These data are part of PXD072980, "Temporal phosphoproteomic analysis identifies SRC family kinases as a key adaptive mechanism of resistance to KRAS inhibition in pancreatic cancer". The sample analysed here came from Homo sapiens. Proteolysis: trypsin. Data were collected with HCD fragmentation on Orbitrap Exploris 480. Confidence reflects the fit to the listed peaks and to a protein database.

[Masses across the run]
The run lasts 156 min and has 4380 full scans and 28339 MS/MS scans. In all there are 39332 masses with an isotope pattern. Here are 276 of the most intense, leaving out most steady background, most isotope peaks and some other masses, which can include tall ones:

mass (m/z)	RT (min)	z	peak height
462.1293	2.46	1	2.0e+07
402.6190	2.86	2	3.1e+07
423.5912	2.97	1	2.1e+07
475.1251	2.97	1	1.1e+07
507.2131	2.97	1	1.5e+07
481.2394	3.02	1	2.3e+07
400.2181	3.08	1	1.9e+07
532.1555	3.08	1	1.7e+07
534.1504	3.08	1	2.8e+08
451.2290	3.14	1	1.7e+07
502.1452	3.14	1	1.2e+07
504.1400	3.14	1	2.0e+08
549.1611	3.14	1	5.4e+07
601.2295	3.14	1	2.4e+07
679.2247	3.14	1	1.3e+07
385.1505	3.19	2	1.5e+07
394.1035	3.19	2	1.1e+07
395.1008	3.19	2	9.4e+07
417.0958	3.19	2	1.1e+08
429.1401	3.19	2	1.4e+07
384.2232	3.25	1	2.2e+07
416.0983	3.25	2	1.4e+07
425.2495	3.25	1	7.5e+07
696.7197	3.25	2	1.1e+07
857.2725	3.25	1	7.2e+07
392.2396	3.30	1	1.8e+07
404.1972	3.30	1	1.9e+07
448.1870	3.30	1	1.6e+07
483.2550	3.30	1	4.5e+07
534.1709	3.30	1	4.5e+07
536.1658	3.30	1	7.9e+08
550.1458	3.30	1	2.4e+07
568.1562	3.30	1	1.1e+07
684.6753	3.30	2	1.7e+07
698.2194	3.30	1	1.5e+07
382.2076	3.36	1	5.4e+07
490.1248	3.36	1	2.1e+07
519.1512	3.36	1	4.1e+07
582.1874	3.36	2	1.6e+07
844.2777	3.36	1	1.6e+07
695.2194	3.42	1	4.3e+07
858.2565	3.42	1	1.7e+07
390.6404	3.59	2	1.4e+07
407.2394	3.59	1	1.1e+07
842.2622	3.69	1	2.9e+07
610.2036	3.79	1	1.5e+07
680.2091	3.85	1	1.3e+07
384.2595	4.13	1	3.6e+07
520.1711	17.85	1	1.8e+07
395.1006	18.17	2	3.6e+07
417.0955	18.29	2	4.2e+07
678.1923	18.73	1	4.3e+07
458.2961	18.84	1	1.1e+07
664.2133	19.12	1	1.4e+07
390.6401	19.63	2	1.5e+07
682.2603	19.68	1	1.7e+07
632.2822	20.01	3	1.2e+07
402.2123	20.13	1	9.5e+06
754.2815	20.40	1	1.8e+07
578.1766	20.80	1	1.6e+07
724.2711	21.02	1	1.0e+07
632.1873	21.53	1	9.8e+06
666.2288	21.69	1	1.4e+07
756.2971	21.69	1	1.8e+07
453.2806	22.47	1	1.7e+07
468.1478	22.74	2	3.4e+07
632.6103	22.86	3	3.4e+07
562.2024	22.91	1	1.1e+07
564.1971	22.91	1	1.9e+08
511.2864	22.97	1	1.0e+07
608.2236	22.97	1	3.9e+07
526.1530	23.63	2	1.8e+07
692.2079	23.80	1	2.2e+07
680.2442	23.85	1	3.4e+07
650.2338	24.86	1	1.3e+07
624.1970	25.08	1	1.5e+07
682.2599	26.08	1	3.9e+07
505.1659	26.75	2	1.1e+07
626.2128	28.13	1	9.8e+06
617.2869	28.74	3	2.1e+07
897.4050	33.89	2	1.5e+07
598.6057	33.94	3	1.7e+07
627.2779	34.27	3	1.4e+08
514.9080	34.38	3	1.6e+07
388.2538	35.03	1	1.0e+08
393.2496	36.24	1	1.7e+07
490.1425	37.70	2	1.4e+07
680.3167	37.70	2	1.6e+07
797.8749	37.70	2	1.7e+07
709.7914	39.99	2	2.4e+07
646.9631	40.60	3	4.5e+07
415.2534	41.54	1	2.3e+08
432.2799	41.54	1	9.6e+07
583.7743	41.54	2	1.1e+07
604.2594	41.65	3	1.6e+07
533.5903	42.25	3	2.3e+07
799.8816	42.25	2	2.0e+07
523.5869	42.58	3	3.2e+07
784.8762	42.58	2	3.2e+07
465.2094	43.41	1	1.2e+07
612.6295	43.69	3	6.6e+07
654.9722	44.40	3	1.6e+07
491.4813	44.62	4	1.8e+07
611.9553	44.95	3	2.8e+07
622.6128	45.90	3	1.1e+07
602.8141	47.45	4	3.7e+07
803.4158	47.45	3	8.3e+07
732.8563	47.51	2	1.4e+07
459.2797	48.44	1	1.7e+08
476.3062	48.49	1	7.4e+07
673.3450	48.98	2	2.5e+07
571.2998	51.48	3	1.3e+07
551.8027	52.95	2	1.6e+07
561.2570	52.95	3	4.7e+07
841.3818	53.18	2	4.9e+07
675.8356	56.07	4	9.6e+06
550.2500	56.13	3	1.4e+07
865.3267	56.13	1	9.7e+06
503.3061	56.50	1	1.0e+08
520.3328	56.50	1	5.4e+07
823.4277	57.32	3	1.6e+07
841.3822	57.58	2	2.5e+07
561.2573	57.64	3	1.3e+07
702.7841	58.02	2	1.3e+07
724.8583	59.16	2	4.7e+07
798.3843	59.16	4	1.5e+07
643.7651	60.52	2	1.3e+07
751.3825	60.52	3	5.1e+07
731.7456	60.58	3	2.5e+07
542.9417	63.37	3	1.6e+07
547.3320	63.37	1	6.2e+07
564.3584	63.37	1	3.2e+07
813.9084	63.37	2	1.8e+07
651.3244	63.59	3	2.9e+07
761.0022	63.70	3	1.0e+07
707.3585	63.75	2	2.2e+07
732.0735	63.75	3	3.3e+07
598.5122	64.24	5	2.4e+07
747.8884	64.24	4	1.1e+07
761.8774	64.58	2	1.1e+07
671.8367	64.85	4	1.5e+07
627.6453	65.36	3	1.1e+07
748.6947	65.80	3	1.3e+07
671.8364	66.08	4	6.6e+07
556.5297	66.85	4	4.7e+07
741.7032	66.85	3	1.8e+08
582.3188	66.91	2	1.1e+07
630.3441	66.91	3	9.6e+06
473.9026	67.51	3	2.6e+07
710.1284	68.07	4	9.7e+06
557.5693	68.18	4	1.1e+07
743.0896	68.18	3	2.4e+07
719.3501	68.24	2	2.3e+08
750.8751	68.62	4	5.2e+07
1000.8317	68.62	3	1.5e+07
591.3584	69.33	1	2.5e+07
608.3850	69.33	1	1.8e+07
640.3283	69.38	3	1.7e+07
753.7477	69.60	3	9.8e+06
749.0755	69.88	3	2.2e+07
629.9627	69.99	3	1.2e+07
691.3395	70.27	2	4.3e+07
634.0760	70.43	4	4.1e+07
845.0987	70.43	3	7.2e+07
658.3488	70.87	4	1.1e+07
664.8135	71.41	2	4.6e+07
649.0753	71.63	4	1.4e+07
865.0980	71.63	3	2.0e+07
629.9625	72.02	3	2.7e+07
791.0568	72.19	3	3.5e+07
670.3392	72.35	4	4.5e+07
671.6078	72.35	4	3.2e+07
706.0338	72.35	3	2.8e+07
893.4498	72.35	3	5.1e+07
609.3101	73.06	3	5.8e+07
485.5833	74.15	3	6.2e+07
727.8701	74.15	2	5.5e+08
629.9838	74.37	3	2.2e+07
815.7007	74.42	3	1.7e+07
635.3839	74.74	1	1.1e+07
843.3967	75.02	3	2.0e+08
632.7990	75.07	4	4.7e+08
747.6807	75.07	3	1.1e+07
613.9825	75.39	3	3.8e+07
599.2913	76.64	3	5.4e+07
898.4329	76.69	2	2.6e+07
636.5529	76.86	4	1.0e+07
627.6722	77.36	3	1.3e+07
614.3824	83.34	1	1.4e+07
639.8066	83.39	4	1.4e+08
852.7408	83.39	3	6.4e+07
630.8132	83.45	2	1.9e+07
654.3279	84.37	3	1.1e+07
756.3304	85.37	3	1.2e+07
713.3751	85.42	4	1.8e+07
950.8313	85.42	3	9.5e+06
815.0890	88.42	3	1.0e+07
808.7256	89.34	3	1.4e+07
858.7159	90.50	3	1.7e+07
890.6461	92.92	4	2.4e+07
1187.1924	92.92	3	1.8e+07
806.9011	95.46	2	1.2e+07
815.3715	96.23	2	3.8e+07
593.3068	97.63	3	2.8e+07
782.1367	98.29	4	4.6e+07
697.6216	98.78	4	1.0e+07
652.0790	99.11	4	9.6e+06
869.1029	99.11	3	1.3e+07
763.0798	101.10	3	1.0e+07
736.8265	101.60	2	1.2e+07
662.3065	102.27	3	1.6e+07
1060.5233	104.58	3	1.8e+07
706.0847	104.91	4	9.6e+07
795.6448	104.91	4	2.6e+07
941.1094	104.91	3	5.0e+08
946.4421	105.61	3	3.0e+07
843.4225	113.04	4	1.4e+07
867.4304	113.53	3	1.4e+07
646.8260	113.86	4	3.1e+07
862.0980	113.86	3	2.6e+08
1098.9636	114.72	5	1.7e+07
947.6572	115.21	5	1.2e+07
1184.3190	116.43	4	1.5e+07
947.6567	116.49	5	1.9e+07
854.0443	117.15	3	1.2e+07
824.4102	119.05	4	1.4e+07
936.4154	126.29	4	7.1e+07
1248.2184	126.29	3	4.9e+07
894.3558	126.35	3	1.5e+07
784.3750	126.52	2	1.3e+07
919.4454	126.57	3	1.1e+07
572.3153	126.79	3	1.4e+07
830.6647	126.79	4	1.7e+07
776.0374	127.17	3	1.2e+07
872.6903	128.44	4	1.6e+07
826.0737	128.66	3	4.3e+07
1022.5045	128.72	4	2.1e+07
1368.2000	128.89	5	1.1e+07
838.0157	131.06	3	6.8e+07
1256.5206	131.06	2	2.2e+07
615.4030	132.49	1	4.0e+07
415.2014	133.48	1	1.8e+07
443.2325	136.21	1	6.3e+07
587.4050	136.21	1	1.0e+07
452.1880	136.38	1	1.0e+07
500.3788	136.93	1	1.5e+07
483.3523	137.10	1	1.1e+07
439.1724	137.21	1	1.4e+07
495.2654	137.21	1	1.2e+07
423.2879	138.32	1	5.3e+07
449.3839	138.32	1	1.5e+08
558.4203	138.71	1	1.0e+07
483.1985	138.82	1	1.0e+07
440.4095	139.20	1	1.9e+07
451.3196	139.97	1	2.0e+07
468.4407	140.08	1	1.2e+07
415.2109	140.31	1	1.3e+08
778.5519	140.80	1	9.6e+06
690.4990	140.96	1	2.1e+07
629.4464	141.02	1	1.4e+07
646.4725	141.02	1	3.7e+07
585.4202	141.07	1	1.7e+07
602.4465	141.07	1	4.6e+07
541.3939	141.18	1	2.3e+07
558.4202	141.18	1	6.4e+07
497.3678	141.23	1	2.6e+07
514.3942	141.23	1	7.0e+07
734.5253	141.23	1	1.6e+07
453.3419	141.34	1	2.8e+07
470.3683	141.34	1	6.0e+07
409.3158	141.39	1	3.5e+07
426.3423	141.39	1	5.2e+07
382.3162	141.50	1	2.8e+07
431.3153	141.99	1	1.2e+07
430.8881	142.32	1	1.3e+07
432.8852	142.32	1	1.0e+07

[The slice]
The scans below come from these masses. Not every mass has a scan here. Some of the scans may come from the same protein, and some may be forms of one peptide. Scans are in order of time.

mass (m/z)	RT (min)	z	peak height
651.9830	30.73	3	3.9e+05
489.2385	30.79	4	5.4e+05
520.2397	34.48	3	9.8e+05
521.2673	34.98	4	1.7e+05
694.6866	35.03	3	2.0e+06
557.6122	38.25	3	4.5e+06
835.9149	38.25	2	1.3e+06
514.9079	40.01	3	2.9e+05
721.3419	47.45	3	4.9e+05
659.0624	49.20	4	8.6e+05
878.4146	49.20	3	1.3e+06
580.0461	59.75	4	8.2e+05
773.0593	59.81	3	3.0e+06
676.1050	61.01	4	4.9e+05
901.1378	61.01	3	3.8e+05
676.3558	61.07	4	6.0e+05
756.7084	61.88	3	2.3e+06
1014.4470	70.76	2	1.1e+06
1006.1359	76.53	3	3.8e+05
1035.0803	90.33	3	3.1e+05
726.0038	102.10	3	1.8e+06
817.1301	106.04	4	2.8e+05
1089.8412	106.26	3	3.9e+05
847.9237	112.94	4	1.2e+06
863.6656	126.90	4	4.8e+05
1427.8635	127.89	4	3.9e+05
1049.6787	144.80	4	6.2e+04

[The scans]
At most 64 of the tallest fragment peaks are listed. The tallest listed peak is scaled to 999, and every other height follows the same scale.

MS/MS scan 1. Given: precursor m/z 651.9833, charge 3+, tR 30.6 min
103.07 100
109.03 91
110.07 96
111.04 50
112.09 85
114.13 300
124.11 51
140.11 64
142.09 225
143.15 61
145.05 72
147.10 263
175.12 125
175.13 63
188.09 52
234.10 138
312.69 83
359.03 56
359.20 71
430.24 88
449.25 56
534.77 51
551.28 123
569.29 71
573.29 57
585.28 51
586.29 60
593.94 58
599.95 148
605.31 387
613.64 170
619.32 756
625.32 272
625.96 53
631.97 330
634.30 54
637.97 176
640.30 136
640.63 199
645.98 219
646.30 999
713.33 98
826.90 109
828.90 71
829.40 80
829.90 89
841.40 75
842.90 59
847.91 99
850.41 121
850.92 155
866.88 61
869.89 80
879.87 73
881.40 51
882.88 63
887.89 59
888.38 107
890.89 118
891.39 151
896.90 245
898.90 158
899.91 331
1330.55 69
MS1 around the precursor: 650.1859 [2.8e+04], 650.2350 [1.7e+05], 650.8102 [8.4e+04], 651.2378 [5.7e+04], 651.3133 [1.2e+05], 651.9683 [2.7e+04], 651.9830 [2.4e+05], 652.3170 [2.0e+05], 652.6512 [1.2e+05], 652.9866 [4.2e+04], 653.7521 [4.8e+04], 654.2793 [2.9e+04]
ID: [+304.2071]-YRPSMEGY[+79.9663]RAPSR - 90%
Peak identities:
ion	m/z
y1	175.12
y3	359.20
y4	430.24
y11	1330.55
b2++	312.69
b6++	534.77
b12-H2O++	881.40
parent-H3PO4+++	619.32
parent-H2O+++	645.98
parent-NH3+++	646.30
imm. R-NH3	112.09

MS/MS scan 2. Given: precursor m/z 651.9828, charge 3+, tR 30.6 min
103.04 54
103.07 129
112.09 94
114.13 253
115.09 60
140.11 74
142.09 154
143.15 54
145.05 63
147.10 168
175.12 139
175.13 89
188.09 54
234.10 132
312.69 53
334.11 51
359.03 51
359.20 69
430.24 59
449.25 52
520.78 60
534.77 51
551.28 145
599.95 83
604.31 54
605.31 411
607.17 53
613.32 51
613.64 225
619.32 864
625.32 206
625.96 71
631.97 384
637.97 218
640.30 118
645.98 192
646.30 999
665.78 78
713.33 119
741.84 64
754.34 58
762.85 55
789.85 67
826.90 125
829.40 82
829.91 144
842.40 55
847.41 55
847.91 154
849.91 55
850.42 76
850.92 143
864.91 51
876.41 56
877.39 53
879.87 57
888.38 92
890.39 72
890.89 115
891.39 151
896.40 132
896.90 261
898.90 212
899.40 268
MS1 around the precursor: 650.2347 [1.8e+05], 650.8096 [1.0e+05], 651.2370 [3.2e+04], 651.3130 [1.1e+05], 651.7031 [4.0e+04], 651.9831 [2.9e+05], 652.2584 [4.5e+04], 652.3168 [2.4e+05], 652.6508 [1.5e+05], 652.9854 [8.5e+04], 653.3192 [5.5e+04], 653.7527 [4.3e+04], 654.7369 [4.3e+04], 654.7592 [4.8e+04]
Same precursor as scan 1 and at about the same time. The peaks in common include scan 1's b2++, b6++, y1, y3 and y4.
ID: [+304.2071]-YRPSMEGY[+79.9663]RAPSR - 85%; other - 15%
Peak identities:
ion	m/z
y1	175.12
y3	359.20
y4	430.24
y11++	665.78
b2++	312.69
b6++	534.77
b9++	762.85
b9-NH3++	754.34
b10-NH3++	789.85
parent-H3PO4+++	619.32
parent-H2O+++	645.98
parent-NH3+++	646.30
imm. R-NH3	112.09

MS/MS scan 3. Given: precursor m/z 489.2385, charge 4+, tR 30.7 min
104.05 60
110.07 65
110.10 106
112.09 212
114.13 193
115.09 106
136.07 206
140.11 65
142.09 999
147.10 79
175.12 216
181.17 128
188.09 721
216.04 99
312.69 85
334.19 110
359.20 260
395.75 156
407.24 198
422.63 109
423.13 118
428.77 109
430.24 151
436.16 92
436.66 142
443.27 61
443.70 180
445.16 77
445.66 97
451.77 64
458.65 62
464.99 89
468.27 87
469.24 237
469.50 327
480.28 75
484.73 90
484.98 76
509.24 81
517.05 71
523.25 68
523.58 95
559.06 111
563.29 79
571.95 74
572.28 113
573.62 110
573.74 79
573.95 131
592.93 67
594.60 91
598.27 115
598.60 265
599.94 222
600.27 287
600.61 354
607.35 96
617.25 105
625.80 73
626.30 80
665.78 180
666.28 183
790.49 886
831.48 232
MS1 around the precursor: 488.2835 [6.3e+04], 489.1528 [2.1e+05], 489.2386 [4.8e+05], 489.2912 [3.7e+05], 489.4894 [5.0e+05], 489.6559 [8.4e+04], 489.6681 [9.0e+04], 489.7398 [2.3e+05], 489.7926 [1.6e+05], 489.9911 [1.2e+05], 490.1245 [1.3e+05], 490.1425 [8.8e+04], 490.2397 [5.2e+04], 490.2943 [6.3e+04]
Same neutral mass as scan 2, at another charge and at about the same time. Shared peaks include scan 2's b2++, y1, y3, y4 and y11++.
ID: [+304.2071]-YRPSMEGY[+79.9663]RAPSR - 99%
Peak identities:
ion	m/z
y1	175.12
y3	359.20
y4	430.24
y7++	443.70
y9++	573.74
y10++	617.25
y11++	665.78
b1	468.27
b2++	312.69
b7++	563.29
b2-NH3	607.35
parent-H2O++++	484.73
parent-NH3++++	484.98
imm. M	104.05
imm. R-NH3	112.09
imm. Y	136.07
imm. Y(ph)	216.04
y11++ 13C	666.28

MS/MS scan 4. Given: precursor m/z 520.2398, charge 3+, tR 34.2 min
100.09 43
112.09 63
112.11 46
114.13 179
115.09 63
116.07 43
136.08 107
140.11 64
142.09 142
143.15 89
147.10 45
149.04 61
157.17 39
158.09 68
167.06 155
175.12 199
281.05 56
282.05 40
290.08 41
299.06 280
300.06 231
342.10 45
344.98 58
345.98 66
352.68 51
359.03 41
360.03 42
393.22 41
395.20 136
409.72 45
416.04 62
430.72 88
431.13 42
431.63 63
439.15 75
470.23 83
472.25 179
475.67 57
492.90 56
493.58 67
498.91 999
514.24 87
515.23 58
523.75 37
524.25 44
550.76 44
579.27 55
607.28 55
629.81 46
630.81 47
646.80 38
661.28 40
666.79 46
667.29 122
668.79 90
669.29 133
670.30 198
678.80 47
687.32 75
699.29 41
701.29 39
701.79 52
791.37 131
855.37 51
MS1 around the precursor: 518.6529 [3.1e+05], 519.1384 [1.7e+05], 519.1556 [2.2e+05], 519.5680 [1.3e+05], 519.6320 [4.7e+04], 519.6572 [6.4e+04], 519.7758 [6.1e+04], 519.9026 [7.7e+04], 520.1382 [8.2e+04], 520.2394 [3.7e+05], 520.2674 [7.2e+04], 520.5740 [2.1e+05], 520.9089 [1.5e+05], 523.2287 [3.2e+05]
ID: [+304.2071]-Y[+79.9663]RPSM[+15.9949]EGYR - 90%
Peak identities:
ion	m/z
y1	175.12
y3	395.20
y4	524.25
y7	855.37
b2++	352.68
y1-NH3	158.09
y5-CH4SO	607.28
y7-CH4SO	791.37
b2-NH3	687.32
parent-CH4SO+++	498.91
parent-H2O+++	514.24
imm. R-NH3	112.09
imm. Y	136.08

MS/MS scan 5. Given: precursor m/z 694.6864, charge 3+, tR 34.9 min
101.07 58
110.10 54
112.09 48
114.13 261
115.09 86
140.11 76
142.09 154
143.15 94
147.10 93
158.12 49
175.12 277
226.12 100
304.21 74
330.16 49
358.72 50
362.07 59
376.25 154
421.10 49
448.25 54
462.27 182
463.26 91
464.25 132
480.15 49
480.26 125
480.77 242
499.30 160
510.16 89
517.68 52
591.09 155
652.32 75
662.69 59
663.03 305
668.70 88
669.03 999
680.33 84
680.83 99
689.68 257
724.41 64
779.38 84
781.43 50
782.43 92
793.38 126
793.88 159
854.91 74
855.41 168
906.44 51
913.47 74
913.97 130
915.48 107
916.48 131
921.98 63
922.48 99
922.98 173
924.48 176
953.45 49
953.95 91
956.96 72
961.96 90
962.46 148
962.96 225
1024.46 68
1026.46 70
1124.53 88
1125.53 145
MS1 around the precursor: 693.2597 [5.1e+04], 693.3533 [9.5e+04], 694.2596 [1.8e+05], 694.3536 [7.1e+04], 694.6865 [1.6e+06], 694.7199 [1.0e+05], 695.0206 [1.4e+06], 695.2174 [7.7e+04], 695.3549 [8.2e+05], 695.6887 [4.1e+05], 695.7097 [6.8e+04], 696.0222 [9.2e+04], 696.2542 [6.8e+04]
ID: [+304.2071]-APSRQDVY[+79.9663]GPQPQVR - 90%
Peak identities:
ion	m/z
y1	175.12
y4	499.30
y6	724.41
y7	781.43
y8	1024.46
b1	376.25
b4++	358.72
b6++	480.26
imm. Q	101.07
imm. R-NH3	112.09

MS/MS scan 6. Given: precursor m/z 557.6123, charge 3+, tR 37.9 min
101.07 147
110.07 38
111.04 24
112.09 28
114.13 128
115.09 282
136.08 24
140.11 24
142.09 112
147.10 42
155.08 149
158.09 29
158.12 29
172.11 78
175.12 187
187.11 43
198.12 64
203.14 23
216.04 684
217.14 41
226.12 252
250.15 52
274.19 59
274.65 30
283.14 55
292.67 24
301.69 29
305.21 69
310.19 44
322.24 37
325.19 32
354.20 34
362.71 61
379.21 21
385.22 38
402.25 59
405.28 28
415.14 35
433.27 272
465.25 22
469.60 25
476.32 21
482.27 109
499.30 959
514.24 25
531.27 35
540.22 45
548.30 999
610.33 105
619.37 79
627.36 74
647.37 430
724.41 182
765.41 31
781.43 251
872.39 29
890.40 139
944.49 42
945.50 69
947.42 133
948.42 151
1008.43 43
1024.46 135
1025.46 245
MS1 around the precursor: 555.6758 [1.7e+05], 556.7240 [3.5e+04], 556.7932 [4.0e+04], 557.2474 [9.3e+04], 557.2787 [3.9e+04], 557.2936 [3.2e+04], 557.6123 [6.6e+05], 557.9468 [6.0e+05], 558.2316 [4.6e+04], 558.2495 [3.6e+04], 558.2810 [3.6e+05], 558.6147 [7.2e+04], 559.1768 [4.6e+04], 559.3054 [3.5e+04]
Compared with scan 5, the neutral mass is about 411.22 Da lighter. The peaks in common include that scan's y1, y4, y6, y7 and y8.
ID: [+304.2071]-QDVY[+79.9663]GPQPQVR - 99%
Peak identities:
ion	m/z
y1	175.12
y2	274.19
y3	402.25
y4	499.30
y4++	250.15
y5	627.36
y6	724.41
y6++	362.71
y7	781.43
y8	1024.46
b1	433.27
b2	548.30
b3	647.37
b4	890.40
b5	947.42
y1-NH3	158.09
y3-NH3	385.22
y4-NH3	482.27
y5-NH3	610.33
y6-NH3++	354.20
b2-NH3	531.27
b4-H2O	872.39
a1	405.28
a3	619.37
internal-GP	155.08
internal-PQ-CO	198.12
internal-PQ	226.12
internal-GPQ	283.14
internal-PQV	325.19
imm. Q	101.07
imm. R-NH3	112.09
imm. Y	136.08
imm. Y(ph)	216.04
tag ion	305.21
b5 13C	948.42

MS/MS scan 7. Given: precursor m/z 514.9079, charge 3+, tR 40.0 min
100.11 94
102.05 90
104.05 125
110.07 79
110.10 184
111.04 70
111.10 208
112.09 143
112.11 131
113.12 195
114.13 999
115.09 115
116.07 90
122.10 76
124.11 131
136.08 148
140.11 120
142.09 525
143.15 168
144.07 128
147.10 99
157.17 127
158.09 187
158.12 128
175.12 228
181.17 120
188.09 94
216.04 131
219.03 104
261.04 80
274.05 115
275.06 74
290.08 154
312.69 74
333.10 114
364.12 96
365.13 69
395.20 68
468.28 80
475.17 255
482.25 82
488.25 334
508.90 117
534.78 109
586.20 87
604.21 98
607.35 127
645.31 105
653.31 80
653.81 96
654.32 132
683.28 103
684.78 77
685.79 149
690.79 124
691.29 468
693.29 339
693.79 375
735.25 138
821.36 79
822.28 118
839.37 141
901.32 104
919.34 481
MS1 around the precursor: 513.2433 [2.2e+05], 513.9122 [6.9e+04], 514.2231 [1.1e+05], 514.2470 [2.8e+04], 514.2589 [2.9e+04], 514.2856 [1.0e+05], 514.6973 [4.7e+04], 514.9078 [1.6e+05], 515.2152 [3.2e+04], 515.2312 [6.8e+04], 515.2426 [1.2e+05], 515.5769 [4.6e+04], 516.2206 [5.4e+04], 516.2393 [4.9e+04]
Against scan 3, this peptide measures about 411.22 Da lighter. Shared peaks include scan 3's b1, b2++ and y1.
ID: [+304.2071]-YRPSMEGY[+79.9663]R - 99%
Peak identities:
ion	m/z
y1	175.12
y3	475.17
y4	604.21
y5	735.25
y6	822.28
y7	919.34
b1	468.28
b2++	312.69
b6++	534.78
y1-NH3	158.09
y4-H2O	586.20
y7-H2O	901.32
b2-NH3	607.35
parent-H3PO4+++	482.25
parent-H2O+++	508.90
imm. E	102.05
imm. M	104.05
imm. R-NH3	112.09
imm. Y	136.08
imm. Y(ph)	216.04

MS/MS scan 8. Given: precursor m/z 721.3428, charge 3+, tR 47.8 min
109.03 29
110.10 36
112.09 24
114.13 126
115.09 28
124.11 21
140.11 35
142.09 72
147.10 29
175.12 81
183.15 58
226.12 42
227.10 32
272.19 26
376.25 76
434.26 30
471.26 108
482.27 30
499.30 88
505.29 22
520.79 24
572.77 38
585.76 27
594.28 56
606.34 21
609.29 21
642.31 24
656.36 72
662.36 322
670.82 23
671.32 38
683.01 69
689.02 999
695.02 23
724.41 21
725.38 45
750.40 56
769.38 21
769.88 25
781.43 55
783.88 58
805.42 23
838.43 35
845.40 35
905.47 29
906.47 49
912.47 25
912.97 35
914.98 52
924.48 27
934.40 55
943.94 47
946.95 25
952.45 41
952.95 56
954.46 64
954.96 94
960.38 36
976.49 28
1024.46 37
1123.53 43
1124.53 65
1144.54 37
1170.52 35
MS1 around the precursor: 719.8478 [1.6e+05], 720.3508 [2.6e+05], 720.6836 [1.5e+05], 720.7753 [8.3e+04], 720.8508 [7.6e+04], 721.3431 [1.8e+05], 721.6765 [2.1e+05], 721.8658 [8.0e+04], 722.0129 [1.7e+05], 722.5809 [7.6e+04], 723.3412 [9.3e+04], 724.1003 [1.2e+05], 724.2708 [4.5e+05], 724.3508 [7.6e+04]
Relative to scan 5, this peptide measures about 79.97 Da heavier. Shared peaks include that scan's b1, y1, y4, y6, y7 and y8.
ID: [+304.2071]-APS[+79.9663]RQDVY[+79.9663]GPQPQVR - 99%
Peak identities:
ion	m/z
y1	175.12
y4	499.30
y6	724.41
y7	781.43
y8	1024.46
y9	1123.53
b1	376.25
y4-NH3	482.27
b6-H3PO4++	471.26
b7-H3PO4++	520.79
b8-H3PO4++	642.31
b9-H3PO4++	670.82
imm. R-NH3	112.09

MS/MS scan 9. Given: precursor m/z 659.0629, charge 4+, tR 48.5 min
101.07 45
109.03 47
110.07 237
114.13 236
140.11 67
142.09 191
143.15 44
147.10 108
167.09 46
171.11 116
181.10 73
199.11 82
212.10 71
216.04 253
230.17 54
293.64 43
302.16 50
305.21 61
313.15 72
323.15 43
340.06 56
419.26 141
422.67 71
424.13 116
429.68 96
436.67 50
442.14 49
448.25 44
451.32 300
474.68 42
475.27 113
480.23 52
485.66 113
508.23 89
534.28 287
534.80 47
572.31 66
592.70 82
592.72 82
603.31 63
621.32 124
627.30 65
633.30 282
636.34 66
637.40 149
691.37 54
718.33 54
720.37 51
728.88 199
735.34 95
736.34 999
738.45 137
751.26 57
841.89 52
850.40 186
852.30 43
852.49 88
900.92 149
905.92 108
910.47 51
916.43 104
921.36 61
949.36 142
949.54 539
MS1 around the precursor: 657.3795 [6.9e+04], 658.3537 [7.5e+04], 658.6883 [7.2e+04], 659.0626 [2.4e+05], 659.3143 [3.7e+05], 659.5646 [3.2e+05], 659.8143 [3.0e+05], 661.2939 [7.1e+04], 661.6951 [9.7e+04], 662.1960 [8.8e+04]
ID: [+304.2071]-NDSDPTY[+79.9663]GQQGHPNTWK[+304.2071] - 95%
Peak identities:
ion	m/z
y1	451.32
y2	637.40
y3	738.45
y4	852.49
y5	949.54
y5++	475.27
y7++	572.31
y8++	636.34
y10++	728.88
y11++	850.40
y12++	900.92
y13+++	633.30
b1	419.26
b2	534.28
b3	621.32
b4	736.34
y6-H2O++	534.80
y9-H2O++	691.37
y10-NH3++	720.37
y11-NH3++	841.89
b3-H2O	603.31
b4-H2O	718.33
b6-H2O	916.43
internal-PT-CO	171.11
internal-PT-H2O	181.10
internal-PT	199.11
internal-PN	212.10
internal-PNT	313.15
internal-QGH	323.15
internal-PTY[+79.9663]-H2O	424.13
internal-PTY[+79.9663]	442.14
imm. Q	101.07
imm. H	110.07
imm. Y(ph)	216.04
tag ion	305.21

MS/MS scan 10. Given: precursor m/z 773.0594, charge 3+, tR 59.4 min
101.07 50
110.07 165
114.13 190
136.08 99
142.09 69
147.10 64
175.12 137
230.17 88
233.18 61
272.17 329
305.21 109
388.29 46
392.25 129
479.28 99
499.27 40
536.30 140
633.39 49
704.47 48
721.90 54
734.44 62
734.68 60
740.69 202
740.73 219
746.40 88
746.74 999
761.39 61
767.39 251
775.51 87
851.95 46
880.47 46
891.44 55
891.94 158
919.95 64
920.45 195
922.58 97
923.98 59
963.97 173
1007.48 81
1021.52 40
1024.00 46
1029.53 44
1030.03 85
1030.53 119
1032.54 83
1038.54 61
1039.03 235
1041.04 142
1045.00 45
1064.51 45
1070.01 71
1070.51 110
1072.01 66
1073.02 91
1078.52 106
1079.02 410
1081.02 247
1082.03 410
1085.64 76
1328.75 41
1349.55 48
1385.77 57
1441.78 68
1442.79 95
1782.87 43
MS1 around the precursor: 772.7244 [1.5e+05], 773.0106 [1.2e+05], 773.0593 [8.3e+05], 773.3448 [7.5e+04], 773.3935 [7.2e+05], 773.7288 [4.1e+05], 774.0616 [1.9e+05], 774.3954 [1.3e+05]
ID: [+304.2071]-SSGPY[+79.9663]GGGGQYFAK[+304.2071]PR - 98%
Peak identities:
ion	m/z
y1	175.12
y2	272.17
y3	704.47
y4	775.51
y5	922.58
y6	1085.64
y11	1441.78
y13++	891.44
y14++	919.95
b1	392.25
b2	479.28
b3	536.30
parent-NH3+++	767.39
imm. Q	101.07
imm. Y	136.08
tag ion	305.21
y11 13C	1442.79

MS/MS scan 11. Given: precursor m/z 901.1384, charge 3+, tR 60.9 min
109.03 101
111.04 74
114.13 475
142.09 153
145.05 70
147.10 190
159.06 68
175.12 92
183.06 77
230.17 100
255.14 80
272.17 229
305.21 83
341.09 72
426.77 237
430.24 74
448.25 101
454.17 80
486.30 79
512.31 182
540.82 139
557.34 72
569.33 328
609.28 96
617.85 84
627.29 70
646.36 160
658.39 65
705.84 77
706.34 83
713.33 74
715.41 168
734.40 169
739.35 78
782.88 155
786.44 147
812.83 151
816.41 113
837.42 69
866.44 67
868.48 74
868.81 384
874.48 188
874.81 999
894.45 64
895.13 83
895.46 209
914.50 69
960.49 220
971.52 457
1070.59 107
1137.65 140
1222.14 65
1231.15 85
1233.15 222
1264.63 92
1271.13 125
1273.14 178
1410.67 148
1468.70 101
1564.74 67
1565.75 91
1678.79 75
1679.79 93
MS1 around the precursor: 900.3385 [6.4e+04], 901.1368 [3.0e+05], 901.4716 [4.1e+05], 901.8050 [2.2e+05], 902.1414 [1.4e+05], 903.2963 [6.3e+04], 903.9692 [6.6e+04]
ID: [+304.2071]-K[+304.2071]N[+0.9840]GNGGPGPY[+79.9663]VGQAGTATLPR - 85%; [+304.2071]-K[+304.2071]NGN[+0.9840]GGPGPY[+79.9663]VGQAGTATLPR - 5%
Peak identities, assuming the first:
ion	m/z
y1	175.12
y2	272.17
y4	486.30
y5	557.34
y6	658.39
y7	715.41
y8	786.44
y9	914.50
y10	971.52
y11	1070.59
y13	1410.67
y13++	705.84
y15	1564.74
y15++	782.88
y17	1678.79
b2++	426.77
b4++	512.31
b5++	540.82
b6	1137.65
b6++	569.33
b7++	617.85
b8++	646.36
b10++	816.41
b12++	894.45
y2-NH3	255.14
parent-H3PO4+++	868.48
parent-H2O+++	895.13
parent-NH3+++	895.46
internal-PY[+79.9663]	341.09
tag ion	305.21
y13++ 13C	706.34
y15 13C	1565.75
y17 13C	1679.79

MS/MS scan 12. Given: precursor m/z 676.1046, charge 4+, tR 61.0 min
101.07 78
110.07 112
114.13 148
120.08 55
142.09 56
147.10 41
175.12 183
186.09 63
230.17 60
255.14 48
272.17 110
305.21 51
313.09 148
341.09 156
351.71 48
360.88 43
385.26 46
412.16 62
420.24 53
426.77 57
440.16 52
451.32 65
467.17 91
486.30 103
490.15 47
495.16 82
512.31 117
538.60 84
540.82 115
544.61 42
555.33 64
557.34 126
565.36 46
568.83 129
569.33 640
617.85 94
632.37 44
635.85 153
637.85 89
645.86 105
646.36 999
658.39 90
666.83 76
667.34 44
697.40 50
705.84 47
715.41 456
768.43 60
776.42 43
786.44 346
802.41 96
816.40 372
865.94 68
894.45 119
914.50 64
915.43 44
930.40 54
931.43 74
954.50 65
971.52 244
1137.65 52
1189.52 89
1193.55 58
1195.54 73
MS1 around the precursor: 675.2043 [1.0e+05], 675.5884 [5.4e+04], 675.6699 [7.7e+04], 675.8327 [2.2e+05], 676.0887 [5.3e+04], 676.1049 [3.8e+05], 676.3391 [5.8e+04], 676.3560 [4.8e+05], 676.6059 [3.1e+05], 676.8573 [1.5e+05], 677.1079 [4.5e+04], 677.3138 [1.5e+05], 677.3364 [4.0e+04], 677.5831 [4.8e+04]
The same neutral mass as scan 11, in a different charge state and at about the same time. The peaks in common include scan 11's y4, y5, y6, y7, y8, y9, y10 and y13++.
ID: [+304.2071]-K[+304.2071]N[+0.9840]GNGGPGPY[+79.9663]VGQAGTATLPR - 80%; [+304.2071]-K[+304.2071]NGN[+0.9840]GGPGPY[+79.9663]VGQAGTATLPR - 10%
Peak identities, assuming the first:
ion	m/z
y1	175.12
y2	272.17
y3	385.26
y4	486.30
y5	557.34
y6	658.39
y7	715.41
y8	786.44
y9	914.50
y10	971.52
y13++	705.84
b2++	426.77
b4++	512.31
b5++	540.82
b6	1137.65
b6++	569.33
b7++	617.85
b8++	646.36
b10++	816.40
b11++	865.94
b12++	894.45
y2-NH3	255.14
y7-H2O	697.40
y8-H2O	768.43
y10-NH3	954.50
b8-NH3++	637.85
internal-GQ	186.09
internal-PY[+79.9663]-CO	313.09
internal-PY[+79.9663]	341.09
internal-PY[+79.9663]V	440.16
internal-PGPY[+79.9663]	495.16
imm. Q	101.07
tag ion	305.21

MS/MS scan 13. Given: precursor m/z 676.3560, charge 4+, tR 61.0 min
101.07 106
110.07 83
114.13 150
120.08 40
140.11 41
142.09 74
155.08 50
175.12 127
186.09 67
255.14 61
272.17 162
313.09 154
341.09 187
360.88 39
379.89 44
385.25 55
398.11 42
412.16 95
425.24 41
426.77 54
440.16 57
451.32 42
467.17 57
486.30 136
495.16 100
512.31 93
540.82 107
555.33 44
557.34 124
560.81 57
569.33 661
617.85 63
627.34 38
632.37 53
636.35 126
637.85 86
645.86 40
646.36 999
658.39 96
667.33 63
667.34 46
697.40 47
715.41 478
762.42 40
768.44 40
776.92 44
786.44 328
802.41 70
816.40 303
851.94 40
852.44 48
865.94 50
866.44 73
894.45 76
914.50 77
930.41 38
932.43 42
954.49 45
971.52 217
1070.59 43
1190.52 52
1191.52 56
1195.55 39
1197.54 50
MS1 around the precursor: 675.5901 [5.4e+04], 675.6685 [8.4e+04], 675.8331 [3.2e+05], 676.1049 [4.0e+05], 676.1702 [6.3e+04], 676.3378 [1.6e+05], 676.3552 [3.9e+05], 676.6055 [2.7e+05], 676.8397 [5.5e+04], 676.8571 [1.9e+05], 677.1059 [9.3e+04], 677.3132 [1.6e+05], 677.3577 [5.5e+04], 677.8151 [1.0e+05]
ID: [+304.2071]-K[+304.2071]N[+0.9840]GNGGPGPY[+79.9663]VGQAGTATLPR isolated at M+1 - 80%; [+304.2071]-K[+304.2071]NGN[+0.9840]GGPGPY[+79.9663]VGQAGTATLPR isolated at M+1 - 10%
Peak identities, assuming the first:
ion	m/z
y1	175.12
y2	272.17
y3	385.25
y4	486.30
y5	557.34
y6	658.39
y7	715.41
y8	786.44
y9	914.50
y10	971.52
y11	1070.59
b2++	426.77
b4++	512.31
b5++	540.82
b6++	569.33
b7++	617.85
b8++	646.36
b10++	816.40
b11++	865.94
b12++	894.45
y2-NH3	255.14
y7-H2O	697.40
y8-H2O	768.44
y10-NH3	954.49
b6-NH3++	560.81
b8-NH3++	637.85
internal-GP	155.08
internal-GQ	186.09
internal-PY[+79.9663]-CO	313.09
internal-PY[+79.9663]	341.09
internal-GPY[+79.9663]	398.11
internal-PY[+79.9663]V	440.16
internal-PGPY[+79.9663]	495.16
imm. Q	101.07
b11++ 13C	866.44

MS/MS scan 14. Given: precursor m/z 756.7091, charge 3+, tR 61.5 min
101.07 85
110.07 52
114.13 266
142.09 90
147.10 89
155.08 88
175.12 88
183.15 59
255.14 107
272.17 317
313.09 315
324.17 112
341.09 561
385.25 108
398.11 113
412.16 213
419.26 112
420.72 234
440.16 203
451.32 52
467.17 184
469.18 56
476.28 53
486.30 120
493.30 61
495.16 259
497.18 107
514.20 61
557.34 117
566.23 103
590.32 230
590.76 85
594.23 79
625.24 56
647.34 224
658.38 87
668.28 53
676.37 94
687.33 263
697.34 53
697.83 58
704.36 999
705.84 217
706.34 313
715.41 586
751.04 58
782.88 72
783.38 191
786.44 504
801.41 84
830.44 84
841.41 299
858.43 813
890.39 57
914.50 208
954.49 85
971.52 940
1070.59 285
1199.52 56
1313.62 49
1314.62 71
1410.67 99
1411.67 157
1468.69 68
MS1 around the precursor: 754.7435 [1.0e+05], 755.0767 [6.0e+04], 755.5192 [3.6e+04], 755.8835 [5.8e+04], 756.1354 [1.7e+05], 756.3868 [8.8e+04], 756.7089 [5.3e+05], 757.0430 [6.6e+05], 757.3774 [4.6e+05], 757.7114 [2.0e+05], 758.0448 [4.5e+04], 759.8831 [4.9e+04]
Against scan 11, this peptide measures about 433.29 Da lighter. Recurring here: scan 11's y7, y8, y9, y10, y11, y13, y13++ and y15++. Shifted by that mass: scan 11's b6 to 704.36 (b5 here).
ID: [+304.2071]-NGNGGPGPY[+79.9663]VGQAGTATLPR - 99%
Peak identities:
ion	m/z
y1	175.12
y2	272.17
y3	385.25
y4	486.30
y5	557.34
y6	658.38
y7	715.41
y8	786.44
y9	914.50
y10	971.52
y11	1070.59
y12	1313.62
y13	1410.67
y13++	705.84
y15++	782.88
b1	419.26
b2	476.28
b3	590.32
b4	647.34
b5	704.36
b6	801.41
b7	858.43
y2-NH3	255.14
y10-NH3	954.49
b5-NH3	687.33
b7-NH3	841.41
a5	676.37
a7	830.44
parent-NH3+++	751.04
internal-GP	155.08
internal-PY[+79.9663]-CO	313.09
internal-PY[+79.9663]	341.09
internal-GPY[+79.9663]	398.11
internal-PY[+79.9663]V	440.16
internal-PGPY[+79.9663]	495.16
internal-GPY[+79.9663]V	497.18
internal-PGPY[+79.9663]V	594.23
internal-PY[+79.9663]VGQ	625.24
imm. Q	101.07
y13++ 13C	706.34
y12 13C	1314.62
y13 13C	1411.67

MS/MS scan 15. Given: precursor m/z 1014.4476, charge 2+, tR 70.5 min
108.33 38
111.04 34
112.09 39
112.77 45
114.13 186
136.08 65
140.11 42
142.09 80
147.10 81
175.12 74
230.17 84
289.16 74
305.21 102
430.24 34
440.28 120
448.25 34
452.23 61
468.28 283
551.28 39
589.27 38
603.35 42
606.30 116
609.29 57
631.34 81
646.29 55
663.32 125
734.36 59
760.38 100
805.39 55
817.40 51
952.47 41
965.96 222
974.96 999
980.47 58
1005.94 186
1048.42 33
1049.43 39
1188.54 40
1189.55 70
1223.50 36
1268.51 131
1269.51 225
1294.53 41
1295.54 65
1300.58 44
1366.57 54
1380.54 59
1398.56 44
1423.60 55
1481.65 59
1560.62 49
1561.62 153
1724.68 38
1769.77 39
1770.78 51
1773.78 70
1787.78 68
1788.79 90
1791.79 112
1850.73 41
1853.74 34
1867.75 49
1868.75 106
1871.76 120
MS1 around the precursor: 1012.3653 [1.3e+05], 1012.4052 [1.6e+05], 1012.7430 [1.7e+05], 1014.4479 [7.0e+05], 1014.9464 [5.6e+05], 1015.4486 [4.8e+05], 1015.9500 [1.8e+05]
ID: [+304.2071]-YYEGYY[+79.9663]AAGPGYGGR - 99%
Peak identities:
ion	m/z
y1	175.12
y3	289.16
y4	452.23
y6	606.30
y7	663.32
y8	734.36
y9	805.39
y10	1048.42
y12	1268.51
y14	1560.62
b1	468.28
b2	631.34
b3	760.38
b4	817.40
b5	980.47
b6	1223.50
b7	1294.53
y6-NH3	589.27
y7-NH3	646.29
a1	440.28
a2	603.35
a5	952.47
parent-NH3++	1005.94
imm. R-NH3	112.09
imm. Y	136.08
tag ion	305.21
y10 13C	1049.43
b7 13C	1295.54

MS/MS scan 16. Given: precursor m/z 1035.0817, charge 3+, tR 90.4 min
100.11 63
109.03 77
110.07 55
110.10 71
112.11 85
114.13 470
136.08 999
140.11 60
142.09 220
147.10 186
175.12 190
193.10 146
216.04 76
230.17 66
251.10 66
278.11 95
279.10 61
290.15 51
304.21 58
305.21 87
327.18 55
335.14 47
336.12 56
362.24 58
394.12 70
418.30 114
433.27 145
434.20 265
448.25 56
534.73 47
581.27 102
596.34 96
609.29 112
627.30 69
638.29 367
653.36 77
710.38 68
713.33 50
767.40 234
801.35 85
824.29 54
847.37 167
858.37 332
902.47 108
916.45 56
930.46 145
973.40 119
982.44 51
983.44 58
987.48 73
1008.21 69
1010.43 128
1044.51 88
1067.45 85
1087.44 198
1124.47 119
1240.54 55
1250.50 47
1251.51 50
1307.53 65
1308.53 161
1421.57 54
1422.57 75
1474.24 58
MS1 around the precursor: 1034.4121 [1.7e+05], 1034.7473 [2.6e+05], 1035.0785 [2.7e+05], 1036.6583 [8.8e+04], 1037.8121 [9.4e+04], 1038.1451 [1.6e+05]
ID: [+304.2071]-GAYGGGYGGY[+79.9663]DDYNGYNDGYGFGSDR isolated at M+2 - 60%; [+304.2071]-GAYGGGYGGYDDY[+79.9663]NGYNDGYGFGSDR isolated at M+2 - 25%; [+304.2071]-GAYGGGY[+79.9663]GGYDDYNGYNDGYGFGSDR isolated at M+2 - 15%
The peaks do not settle the modification site.
Peak identities, assuming the first:
ion	m/z
y1	175.12
y2	290.15
y4	434.20
y5	581.27
y6	638.29
y7	801.35
y8	858.37
y9	973.40
y10	1087.44
y11	1250.50
y12	1307.53
y13	1421.57
b1	362.24
b2	433.27
b3	596.34
b4	653.36
b5	710.38
b6	767.40
b7	930.46
b8	987.48
b9	1044.51
a7	902.47
internal-DY-CO	251.10
internal-YN	278.11
internal-DY	279.10
internal-YNG	335.14
internal-DGY	336.12
internal-DDY	394.12
imm. Y	136.08
imm. Y(ph)	216.04
tag ion	305.21
y11 13C	1251.51
y12 13C	1308.53
y13 13C	1422.57

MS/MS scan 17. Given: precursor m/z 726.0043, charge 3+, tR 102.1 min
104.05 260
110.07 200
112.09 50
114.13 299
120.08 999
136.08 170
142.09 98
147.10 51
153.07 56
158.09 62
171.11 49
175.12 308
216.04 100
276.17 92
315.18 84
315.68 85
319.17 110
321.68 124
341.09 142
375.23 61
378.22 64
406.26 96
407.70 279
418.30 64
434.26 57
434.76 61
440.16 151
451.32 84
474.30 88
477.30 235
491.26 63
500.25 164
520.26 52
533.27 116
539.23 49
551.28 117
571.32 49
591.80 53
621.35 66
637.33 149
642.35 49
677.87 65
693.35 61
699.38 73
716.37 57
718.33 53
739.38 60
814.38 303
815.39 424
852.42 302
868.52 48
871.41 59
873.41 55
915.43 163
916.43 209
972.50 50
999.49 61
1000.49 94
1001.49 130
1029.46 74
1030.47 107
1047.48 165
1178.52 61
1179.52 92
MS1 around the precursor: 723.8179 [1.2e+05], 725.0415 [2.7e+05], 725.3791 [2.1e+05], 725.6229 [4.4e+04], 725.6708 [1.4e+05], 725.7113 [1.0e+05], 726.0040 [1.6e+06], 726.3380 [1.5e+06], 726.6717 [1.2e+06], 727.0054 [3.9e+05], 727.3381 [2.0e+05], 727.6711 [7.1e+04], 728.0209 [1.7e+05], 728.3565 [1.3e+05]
ID: [+304.2071]-TAC[+57.0215]TNFMMTPY[+79.9663]VVTR - 99%
Peak identities:
ion	m/z
y1	175.12
y2	276.17
y3	375.23
y4	474.30
y6	814.38
y6++	407.70
y7	915.43
b1	406.26
b2	477.30
b3	637.33
b5	852.42
b6	999.49
y1-NH3	158.09
internal-PY[+79.9663]	341.09
internal-PY[+79.9663]V	440.16
internal-PY[+79.9663]VV	539.23
imm. M	104.05
imm. R-NH3	112.09
imm. F	120.08
imm. Y	136.08
imm. Y(ph)	216.04

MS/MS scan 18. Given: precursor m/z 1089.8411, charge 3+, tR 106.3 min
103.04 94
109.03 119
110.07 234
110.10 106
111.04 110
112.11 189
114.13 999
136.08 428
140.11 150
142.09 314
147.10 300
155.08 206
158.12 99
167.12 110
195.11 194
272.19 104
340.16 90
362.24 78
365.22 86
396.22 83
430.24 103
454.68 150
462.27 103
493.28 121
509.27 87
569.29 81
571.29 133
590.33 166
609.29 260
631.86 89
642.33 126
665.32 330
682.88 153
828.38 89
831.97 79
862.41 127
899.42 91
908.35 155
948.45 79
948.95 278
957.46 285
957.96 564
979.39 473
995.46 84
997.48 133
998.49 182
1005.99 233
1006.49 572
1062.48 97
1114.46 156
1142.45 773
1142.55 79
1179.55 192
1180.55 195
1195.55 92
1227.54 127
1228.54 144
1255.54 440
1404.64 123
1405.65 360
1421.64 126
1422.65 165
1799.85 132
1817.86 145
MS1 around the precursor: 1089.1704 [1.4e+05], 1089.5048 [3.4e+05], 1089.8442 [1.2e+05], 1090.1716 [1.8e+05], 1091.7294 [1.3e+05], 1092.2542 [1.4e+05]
ID: [+304.2071]-GGMDYAY[+79.9663]IPPP[+15.9949]GLQPEPGYGYAPNQGR isolated at M+2 - 60%; [+304.2071]-GGMDYAY[+79.9663]IPPPGLQPEP[+15.9949]GYGYAPNQGR isolated at M+2 - 15%; other - 25%
The peaks do not settle the modification site.
Peak identities, assuming the first:
ion	m/z
y5	571.29
y6	642.33
y8	862.41
y11	1179.55
y13	1405.65
y18++	957.46
y19++	1005.99
b1	362.24
b4	665.32
b5	828.38
b6	899.42
b7	1142.45
b8	1255.54
y18-H2O++	948.45
y18-NH3++	948.95
a7	1114.46
a8	1227.54
internal-PNQ	340.16
internal-GLQP	396.22
internal-PP[+15.9949]GLQ	509.27
imm. Y	136.08
y18++ 13C	957.96
y19++ 13C	1006.49
y11 13C	1180.55
a8 13C	1228.54

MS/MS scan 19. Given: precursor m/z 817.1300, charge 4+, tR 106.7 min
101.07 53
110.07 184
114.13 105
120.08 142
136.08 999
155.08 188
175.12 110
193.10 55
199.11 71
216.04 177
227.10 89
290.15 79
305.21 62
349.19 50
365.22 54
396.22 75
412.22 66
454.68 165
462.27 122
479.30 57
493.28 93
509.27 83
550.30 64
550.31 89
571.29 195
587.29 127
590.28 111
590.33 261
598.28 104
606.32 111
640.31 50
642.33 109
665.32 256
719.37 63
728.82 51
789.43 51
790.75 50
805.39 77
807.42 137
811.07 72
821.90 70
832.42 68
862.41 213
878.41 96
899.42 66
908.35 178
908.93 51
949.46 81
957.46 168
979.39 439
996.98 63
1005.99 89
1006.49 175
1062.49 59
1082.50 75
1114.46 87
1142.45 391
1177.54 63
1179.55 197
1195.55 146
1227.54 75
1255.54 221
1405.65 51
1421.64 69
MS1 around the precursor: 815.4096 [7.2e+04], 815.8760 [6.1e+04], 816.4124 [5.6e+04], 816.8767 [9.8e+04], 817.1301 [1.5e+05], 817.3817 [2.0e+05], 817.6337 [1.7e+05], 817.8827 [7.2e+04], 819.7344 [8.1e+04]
ID: [+304.2071]-GGMDYAY[+79.9663]IPPPGLQPEP[+15.9949]GYGYAPNQGR - 75%; [+304.2071]-GGMDYAY[+79.9663]IPPP[+15.9949]GLQPEPGYGYAPNQGR - 20%
The peaks do not settle the modification site.
Peak identities, assuming the first:
ion	m/z
y1	175.12
y5	571.29
y6	642.33
y7	805.39
y8	862.41
y10	1082.50
y11	1195.55
y11++	598.28
y13	1421.64
y17++	908.93
y18++	957.46
y19++	1005.99
b3	550.30
b4	665.32
b6	899.42
b7	1142.45
b8	1255.54
y19-H2O++	996.98
a7	1114.46
a8	1227.54
internal-PG	155.08
internal-PE-CO	199.11
internal-PE	227.10
internal-PPPG	349.19
internal-PPGL	365.22
internal-PGLQ	396.22
internal-PPPGL	462.27
internal-PPGLQ	493.28
internal-PPPGLQ	590.33
imm. Q	101.07
imm. Y	136.08
imm. Y(ph)	216.04
tag ion	305.21
y19++ 13C	1006.49

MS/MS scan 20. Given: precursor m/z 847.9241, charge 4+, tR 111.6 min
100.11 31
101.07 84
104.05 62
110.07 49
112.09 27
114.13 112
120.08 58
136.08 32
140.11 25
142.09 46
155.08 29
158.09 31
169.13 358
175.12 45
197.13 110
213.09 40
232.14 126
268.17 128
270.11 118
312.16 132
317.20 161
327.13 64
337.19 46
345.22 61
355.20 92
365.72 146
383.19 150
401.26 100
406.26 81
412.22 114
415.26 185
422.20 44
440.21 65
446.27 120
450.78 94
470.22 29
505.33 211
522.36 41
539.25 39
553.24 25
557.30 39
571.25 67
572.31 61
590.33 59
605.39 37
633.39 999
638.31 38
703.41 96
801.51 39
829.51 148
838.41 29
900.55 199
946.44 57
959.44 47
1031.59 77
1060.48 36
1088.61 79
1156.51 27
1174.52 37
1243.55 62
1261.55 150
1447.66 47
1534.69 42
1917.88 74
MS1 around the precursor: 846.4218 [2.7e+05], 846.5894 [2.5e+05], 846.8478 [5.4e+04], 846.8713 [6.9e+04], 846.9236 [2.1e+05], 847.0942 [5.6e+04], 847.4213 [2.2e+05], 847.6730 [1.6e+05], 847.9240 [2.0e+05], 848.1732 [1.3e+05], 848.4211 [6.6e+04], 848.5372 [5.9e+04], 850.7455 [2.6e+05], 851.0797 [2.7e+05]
ID: [+304.2071]-TVQPVAM[+15.9949]GPDGLPVDASSVSNNY[+79.9663]IQTLGR isolated at M+2 - 85%; other - 15%
Peak identities:
ion	m/z
y1	175.12
y2	232.14
y3	345.22
y4	446.27
b1	406.26
b2	505.33
b3	633.39
b5	829.51
b6	900.55
y1-NH3	158.09
y5-NH3	557.30
y9-NH3++	571.25
a3	605.39
a5	801.51
internal-PVA	268.17
internal-GPD	270.11
internal-PVD	312.16
internal-GPDG	327.13
internal-PDGL	383.19
internal-PVDAS	470.22
imm. Q	101.07
imm. M	104.05
imm. R-NH3	112.09
imm. Y	136.08

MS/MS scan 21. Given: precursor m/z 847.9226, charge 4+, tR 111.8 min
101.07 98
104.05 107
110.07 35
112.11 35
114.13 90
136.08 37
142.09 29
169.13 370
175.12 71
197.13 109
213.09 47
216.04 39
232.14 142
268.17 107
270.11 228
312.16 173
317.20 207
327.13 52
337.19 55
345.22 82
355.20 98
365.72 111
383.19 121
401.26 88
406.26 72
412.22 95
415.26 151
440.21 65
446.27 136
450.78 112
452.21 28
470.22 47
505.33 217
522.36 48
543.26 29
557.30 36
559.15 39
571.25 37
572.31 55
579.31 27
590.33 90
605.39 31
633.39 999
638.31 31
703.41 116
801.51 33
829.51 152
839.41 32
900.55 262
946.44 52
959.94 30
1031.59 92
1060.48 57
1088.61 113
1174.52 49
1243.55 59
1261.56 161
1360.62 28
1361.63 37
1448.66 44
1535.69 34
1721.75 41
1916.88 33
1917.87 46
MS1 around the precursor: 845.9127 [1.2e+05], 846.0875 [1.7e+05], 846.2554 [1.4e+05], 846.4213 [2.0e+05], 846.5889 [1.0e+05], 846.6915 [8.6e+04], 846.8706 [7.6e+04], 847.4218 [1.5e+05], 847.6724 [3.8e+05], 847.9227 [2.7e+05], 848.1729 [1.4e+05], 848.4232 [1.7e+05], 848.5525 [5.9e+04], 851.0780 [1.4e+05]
ID: [+304.2071]-TVQPVAM[+15.9949]GPDGLPVDASSVSNNY[+79.9663]IQTLGR isolated at M+2 - 80%; other - 20%
Peak identities:
ion	m/z
y1	175.12
y2	232.14
y3	345.22
y4	446.27
b1	406.26
b2	505.33
b3	633.39
b5	829.51
b6	900.55
y5-NH3	557.30
y9-NH3++	571.25
a3	605.39
a5	801.51
internal-PVA	268.17
internal-GPD	270.11
internal-PVD	312.16
internal-GPDG	327.13
internal-PDGL	383.19
internal-PVDAS	470.22
internal-SNNY[+79.9663]	559.15
internal-PDGLPV	579.31
imm. Q	101.07
imm. M	104.05
imm. Y	136.08
imm. Y(ph)	216.04

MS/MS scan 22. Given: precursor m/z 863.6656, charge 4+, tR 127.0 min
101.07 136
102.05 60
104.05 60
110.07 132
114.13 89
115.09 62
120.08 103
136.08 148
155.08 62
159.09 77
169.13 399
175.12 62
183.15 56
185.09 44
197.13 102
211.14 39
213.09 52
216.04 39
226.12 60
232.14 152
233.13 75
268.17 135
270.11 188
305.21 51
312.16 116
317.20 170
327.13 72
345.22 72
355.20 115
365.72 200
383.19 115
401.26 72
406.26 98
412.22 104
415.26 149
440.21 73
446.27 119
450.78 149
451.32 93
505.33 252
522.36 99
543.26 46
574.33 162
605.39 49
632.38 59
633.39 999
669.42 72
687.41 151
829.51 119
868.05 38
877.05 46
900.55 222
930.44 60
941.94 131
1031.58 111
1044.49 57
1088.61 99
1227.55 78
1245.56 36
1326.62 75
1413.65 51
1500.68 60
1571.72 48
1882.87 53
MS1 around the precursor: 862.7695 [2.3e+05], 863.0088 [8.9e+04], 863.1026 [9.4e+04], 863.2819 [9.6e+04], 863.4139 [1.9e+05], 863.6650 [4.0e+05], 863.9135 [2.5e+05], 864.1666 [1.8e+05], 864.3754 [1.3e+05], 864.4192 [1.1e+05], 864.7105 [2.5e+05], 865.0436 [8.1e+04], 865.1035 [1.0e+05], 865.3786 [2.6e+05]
ID: [+304.2071]-TVQPVAMGPDGLPVDASSVS[+79.9663]NNY[+79.9663]IQTLGR isolated at M+1 - 95%
Peak identities:
ion	m/z
y1	175.12
y2	232.14
y3	345.22
y4	446.27
y5	574.33
y6	687.41
y7	930.44
y8	1044.49
b1	406.26
b2	505.33
b3	633.39
b5	829.51
b6	900.55
b7	1031.58
b8	1088.61
y10-H3PO4	1227.55
y11-H3PO4	1326.62
y12-H3PO4	1413.65
y13-H3PO4	1500.68
y14-H3PO4	1571.72
y17-H3PO4	1882.87
y17-H3PO4++	941.94
a3	605.39
internal-GP	155.08
internal-PV-CO	169.13
internal-LP-CO	183.15
internal-PD-CO	185.09
internal-PV	197.13
internal-LP	211.14
internal-PD	213.09
internal-QP	226.12
internal-PVA	268.17
internal-GPD	270.11
internal-PVD	312.16
internal-GPDG	327.13
internal-PDGL	383.19
imm. Q	101.07
imm. M	104.05
imm. Y	136.08
imm. Y(ph)	216.04
tag ion	305.21

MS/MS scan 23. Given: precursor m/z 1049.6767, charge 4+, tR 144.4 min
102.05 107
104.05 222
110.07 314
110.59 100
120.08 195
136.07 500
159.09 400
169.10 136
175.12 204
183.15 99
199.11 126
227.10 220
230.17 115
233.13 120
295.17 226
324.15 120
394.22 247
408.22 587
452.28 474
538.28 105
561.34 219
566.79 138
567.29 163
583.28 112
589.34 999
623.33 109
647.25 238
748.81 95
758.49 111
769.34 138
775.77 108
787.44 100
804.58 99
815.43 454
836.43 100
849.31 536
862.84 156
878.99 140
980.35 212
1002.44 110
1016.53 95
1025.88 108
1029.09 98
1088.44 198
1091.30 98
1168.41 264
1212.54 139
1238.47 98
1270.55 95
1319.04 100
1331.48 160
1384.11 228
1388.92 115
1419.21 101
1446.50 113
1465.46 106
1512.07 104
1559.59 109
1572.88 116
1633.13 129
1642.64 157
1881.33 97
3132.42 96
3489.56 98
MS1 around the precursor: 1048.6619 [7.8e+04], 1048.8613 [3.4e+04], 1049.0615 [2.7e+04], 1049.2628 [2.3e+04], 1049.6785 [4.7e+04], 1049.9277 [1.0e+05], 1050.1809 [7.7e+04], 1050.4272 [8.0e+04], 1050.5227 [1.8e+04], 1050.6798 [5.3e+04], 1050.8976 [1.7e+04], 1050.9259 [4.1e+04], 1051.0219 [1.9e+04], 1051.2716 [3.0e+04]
ID: [+304.2071]-FHPEPYGLEDDQRS[+79.9663]MGYDDLDYGMMSDY[+79.9663]GTAR - 95%
Peak identities:
ion	m/z
y1	175.12
y5	647.25
y7	849.31
y8	980.35
y10	1168.41
y11	1331.48
y12	1446.50
y13	1559.59
b1	452.28
b2	589.34
b2++	295.17
b4	815.43
b4++	408.22
b6++	538.28
b7++	566.79
b8++	623.33
b19++	1319.04
b23+++	1029.09
y26-H3PO4++	1512.07
b18-H3PO4++	1212.54
b21-H3PO4++	1384.11
a2	561.34
a4	787.44
internal-PE-CO	199.11
internal-PE	227.10
internal-PEP	324.15
imm. E	102.05
imm. M	104.05
imm. H	110.07
imm. F	120.08
imm. Y	136.07
b7++ 13C	567.29

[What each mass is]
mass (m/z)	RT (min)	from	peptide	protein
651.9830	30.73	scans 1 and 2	[+304.2071]-YRPSMEGY[+79.9663]RAPSR	CTNND1
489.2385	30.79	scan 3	[+304.2071]-YRPSMEGY[+79.9663]RAPSR	CTNND1
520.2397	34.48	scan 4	[+304.2071]-Y[+79.9663]RPSM[+15.9949]EGYR	CTNND1
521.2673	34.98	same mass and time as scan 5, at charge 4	[+304.2071]-APSRQDVY[+79.9663]GPQPQVR	CTNND1
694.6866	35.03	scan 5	[+304.2071]-APSRQDVY[+79.9663]GPQPQVR	CTNND1
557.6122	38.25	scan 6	[+304.2071]-QDVY[+79.9663]GPQPQVR	CTNND1
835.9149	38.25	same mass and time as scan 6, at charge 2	[+304.2071]-QDVY[+79.9663]GPQPQVR	CTNND1
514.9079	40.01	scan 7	[+304.2071]-YRPSMEGY[+79.9663]R	CTNND1
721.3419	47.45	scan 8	[+304.2071]-APS[+79.9663]RQDVY[+79.9663]GPQPQVR	CTNND1
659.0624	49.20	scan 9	[+304.2071]-NDSDPTY[+79.9663]GQQGHPNTWK[+304.2071]	LPP
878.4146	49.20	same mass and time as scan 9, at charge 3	[+304.2071]-NDSDPTY[+79.9663]GQQGHPNTWK[+304.2071]	LPP
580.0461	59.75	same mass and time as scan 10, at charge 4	[+304.2071]-SSGPY[+79.9663]GGGGQYFAK[+304.2071]PR	HNRNPA1
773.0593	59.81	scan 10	[+304.2071]-SSGPY[+79.9663]GGGGQYFAK[+304.2071]PR	HNRNPA1
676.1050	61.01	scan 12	[+304.2071]-K[+304.2071]N[+0.9840]GNGGPGPY[+79.9663]VGQAGTATLPR (uncertain)	CTNND1
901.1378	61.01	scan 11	[+304.2071]-K[+304.2071]N[+0.9840]GNGGPGPY[+79.9663]VGQAGTATLPR	CTNND1
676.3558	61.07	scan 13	[+304.2071]-K[+304.2071]N[+0.9840]GNGGPGPY[+79.9663]VGQAGTATLPR isolated at M+1 (uncertain)	CTNND1
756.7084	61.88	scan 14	[+304.2071]-NGNGGPGPY[+79.9663]VGQAGTATLPR	CTNND1
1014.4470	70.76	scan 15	[+304.2071]-YYEGYY[+79.9663]AAGPGYGGR	LPP
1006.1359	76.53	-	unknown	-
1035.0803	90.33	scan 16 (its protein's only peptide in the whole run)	[+304.2071]-GAYGGGYGGY[+79.9663]DDYNGYNDGYGFGSDR isolated at M+2 (site uncertain)	HNRNPH1 (rests on one peptide)
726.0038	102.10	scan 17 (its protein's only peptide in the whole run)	[+304.2071]-TAC[+57.0215]TNFMMTPY[+79.9663]VVTR	MAPK9 (rests on one peptide)
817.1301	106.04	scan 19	[+304.2071]-GGMDYAY[+79.9663]IPPPGLQPEP[+15.9949]GYGYAPNQGR (site uncertain)	LPP
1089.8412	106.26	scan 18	[+304.2071]-GGMDYAY[+79.9663]IPPP[+15.9949]GLQPEPGYGYAPNQGR isolated at M+2 (uncertain)	LPP, if the peptide is right
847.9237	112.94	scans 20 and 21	[+304.2071]-TVQPVAM[+15.9949]GPDGLPVDASSVSNNY[+79.9663]IQTLGR isolated at M+2	CTNND1
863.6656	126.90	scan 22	[+304.2071]-TVQPVAMGPDGLPVDASSVS[+79.9663]NNY[+79.9663]IQTLGR isolated at M+1	CTNND1
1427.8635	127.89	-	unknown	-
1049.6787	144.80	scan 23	[+304.2071]-FHPEPYGLEDDQRS[+79.9663]MGYDDLDYGMMSDY[+79.9663]GTAR	CTNND1

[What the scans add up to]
- Scans 1, 2, 3, 4, 5, 6, 7, 8, 11, 12, 13, 14, 20, 22 and 23: 8 peptides of Catenin delta-1 (CTNND1, O60716). These scans cover residues 152-180, 184-204, 241-264 and 275-306 of its 968 residues. Scan 21 may belong here too.
- Scans 9, 15 and 19: 3 peptides of Lipoma-preferred partner (LPP, Q93052). These scans cover residues 269-327 of its 612 residues. Scan 18 may belong here too.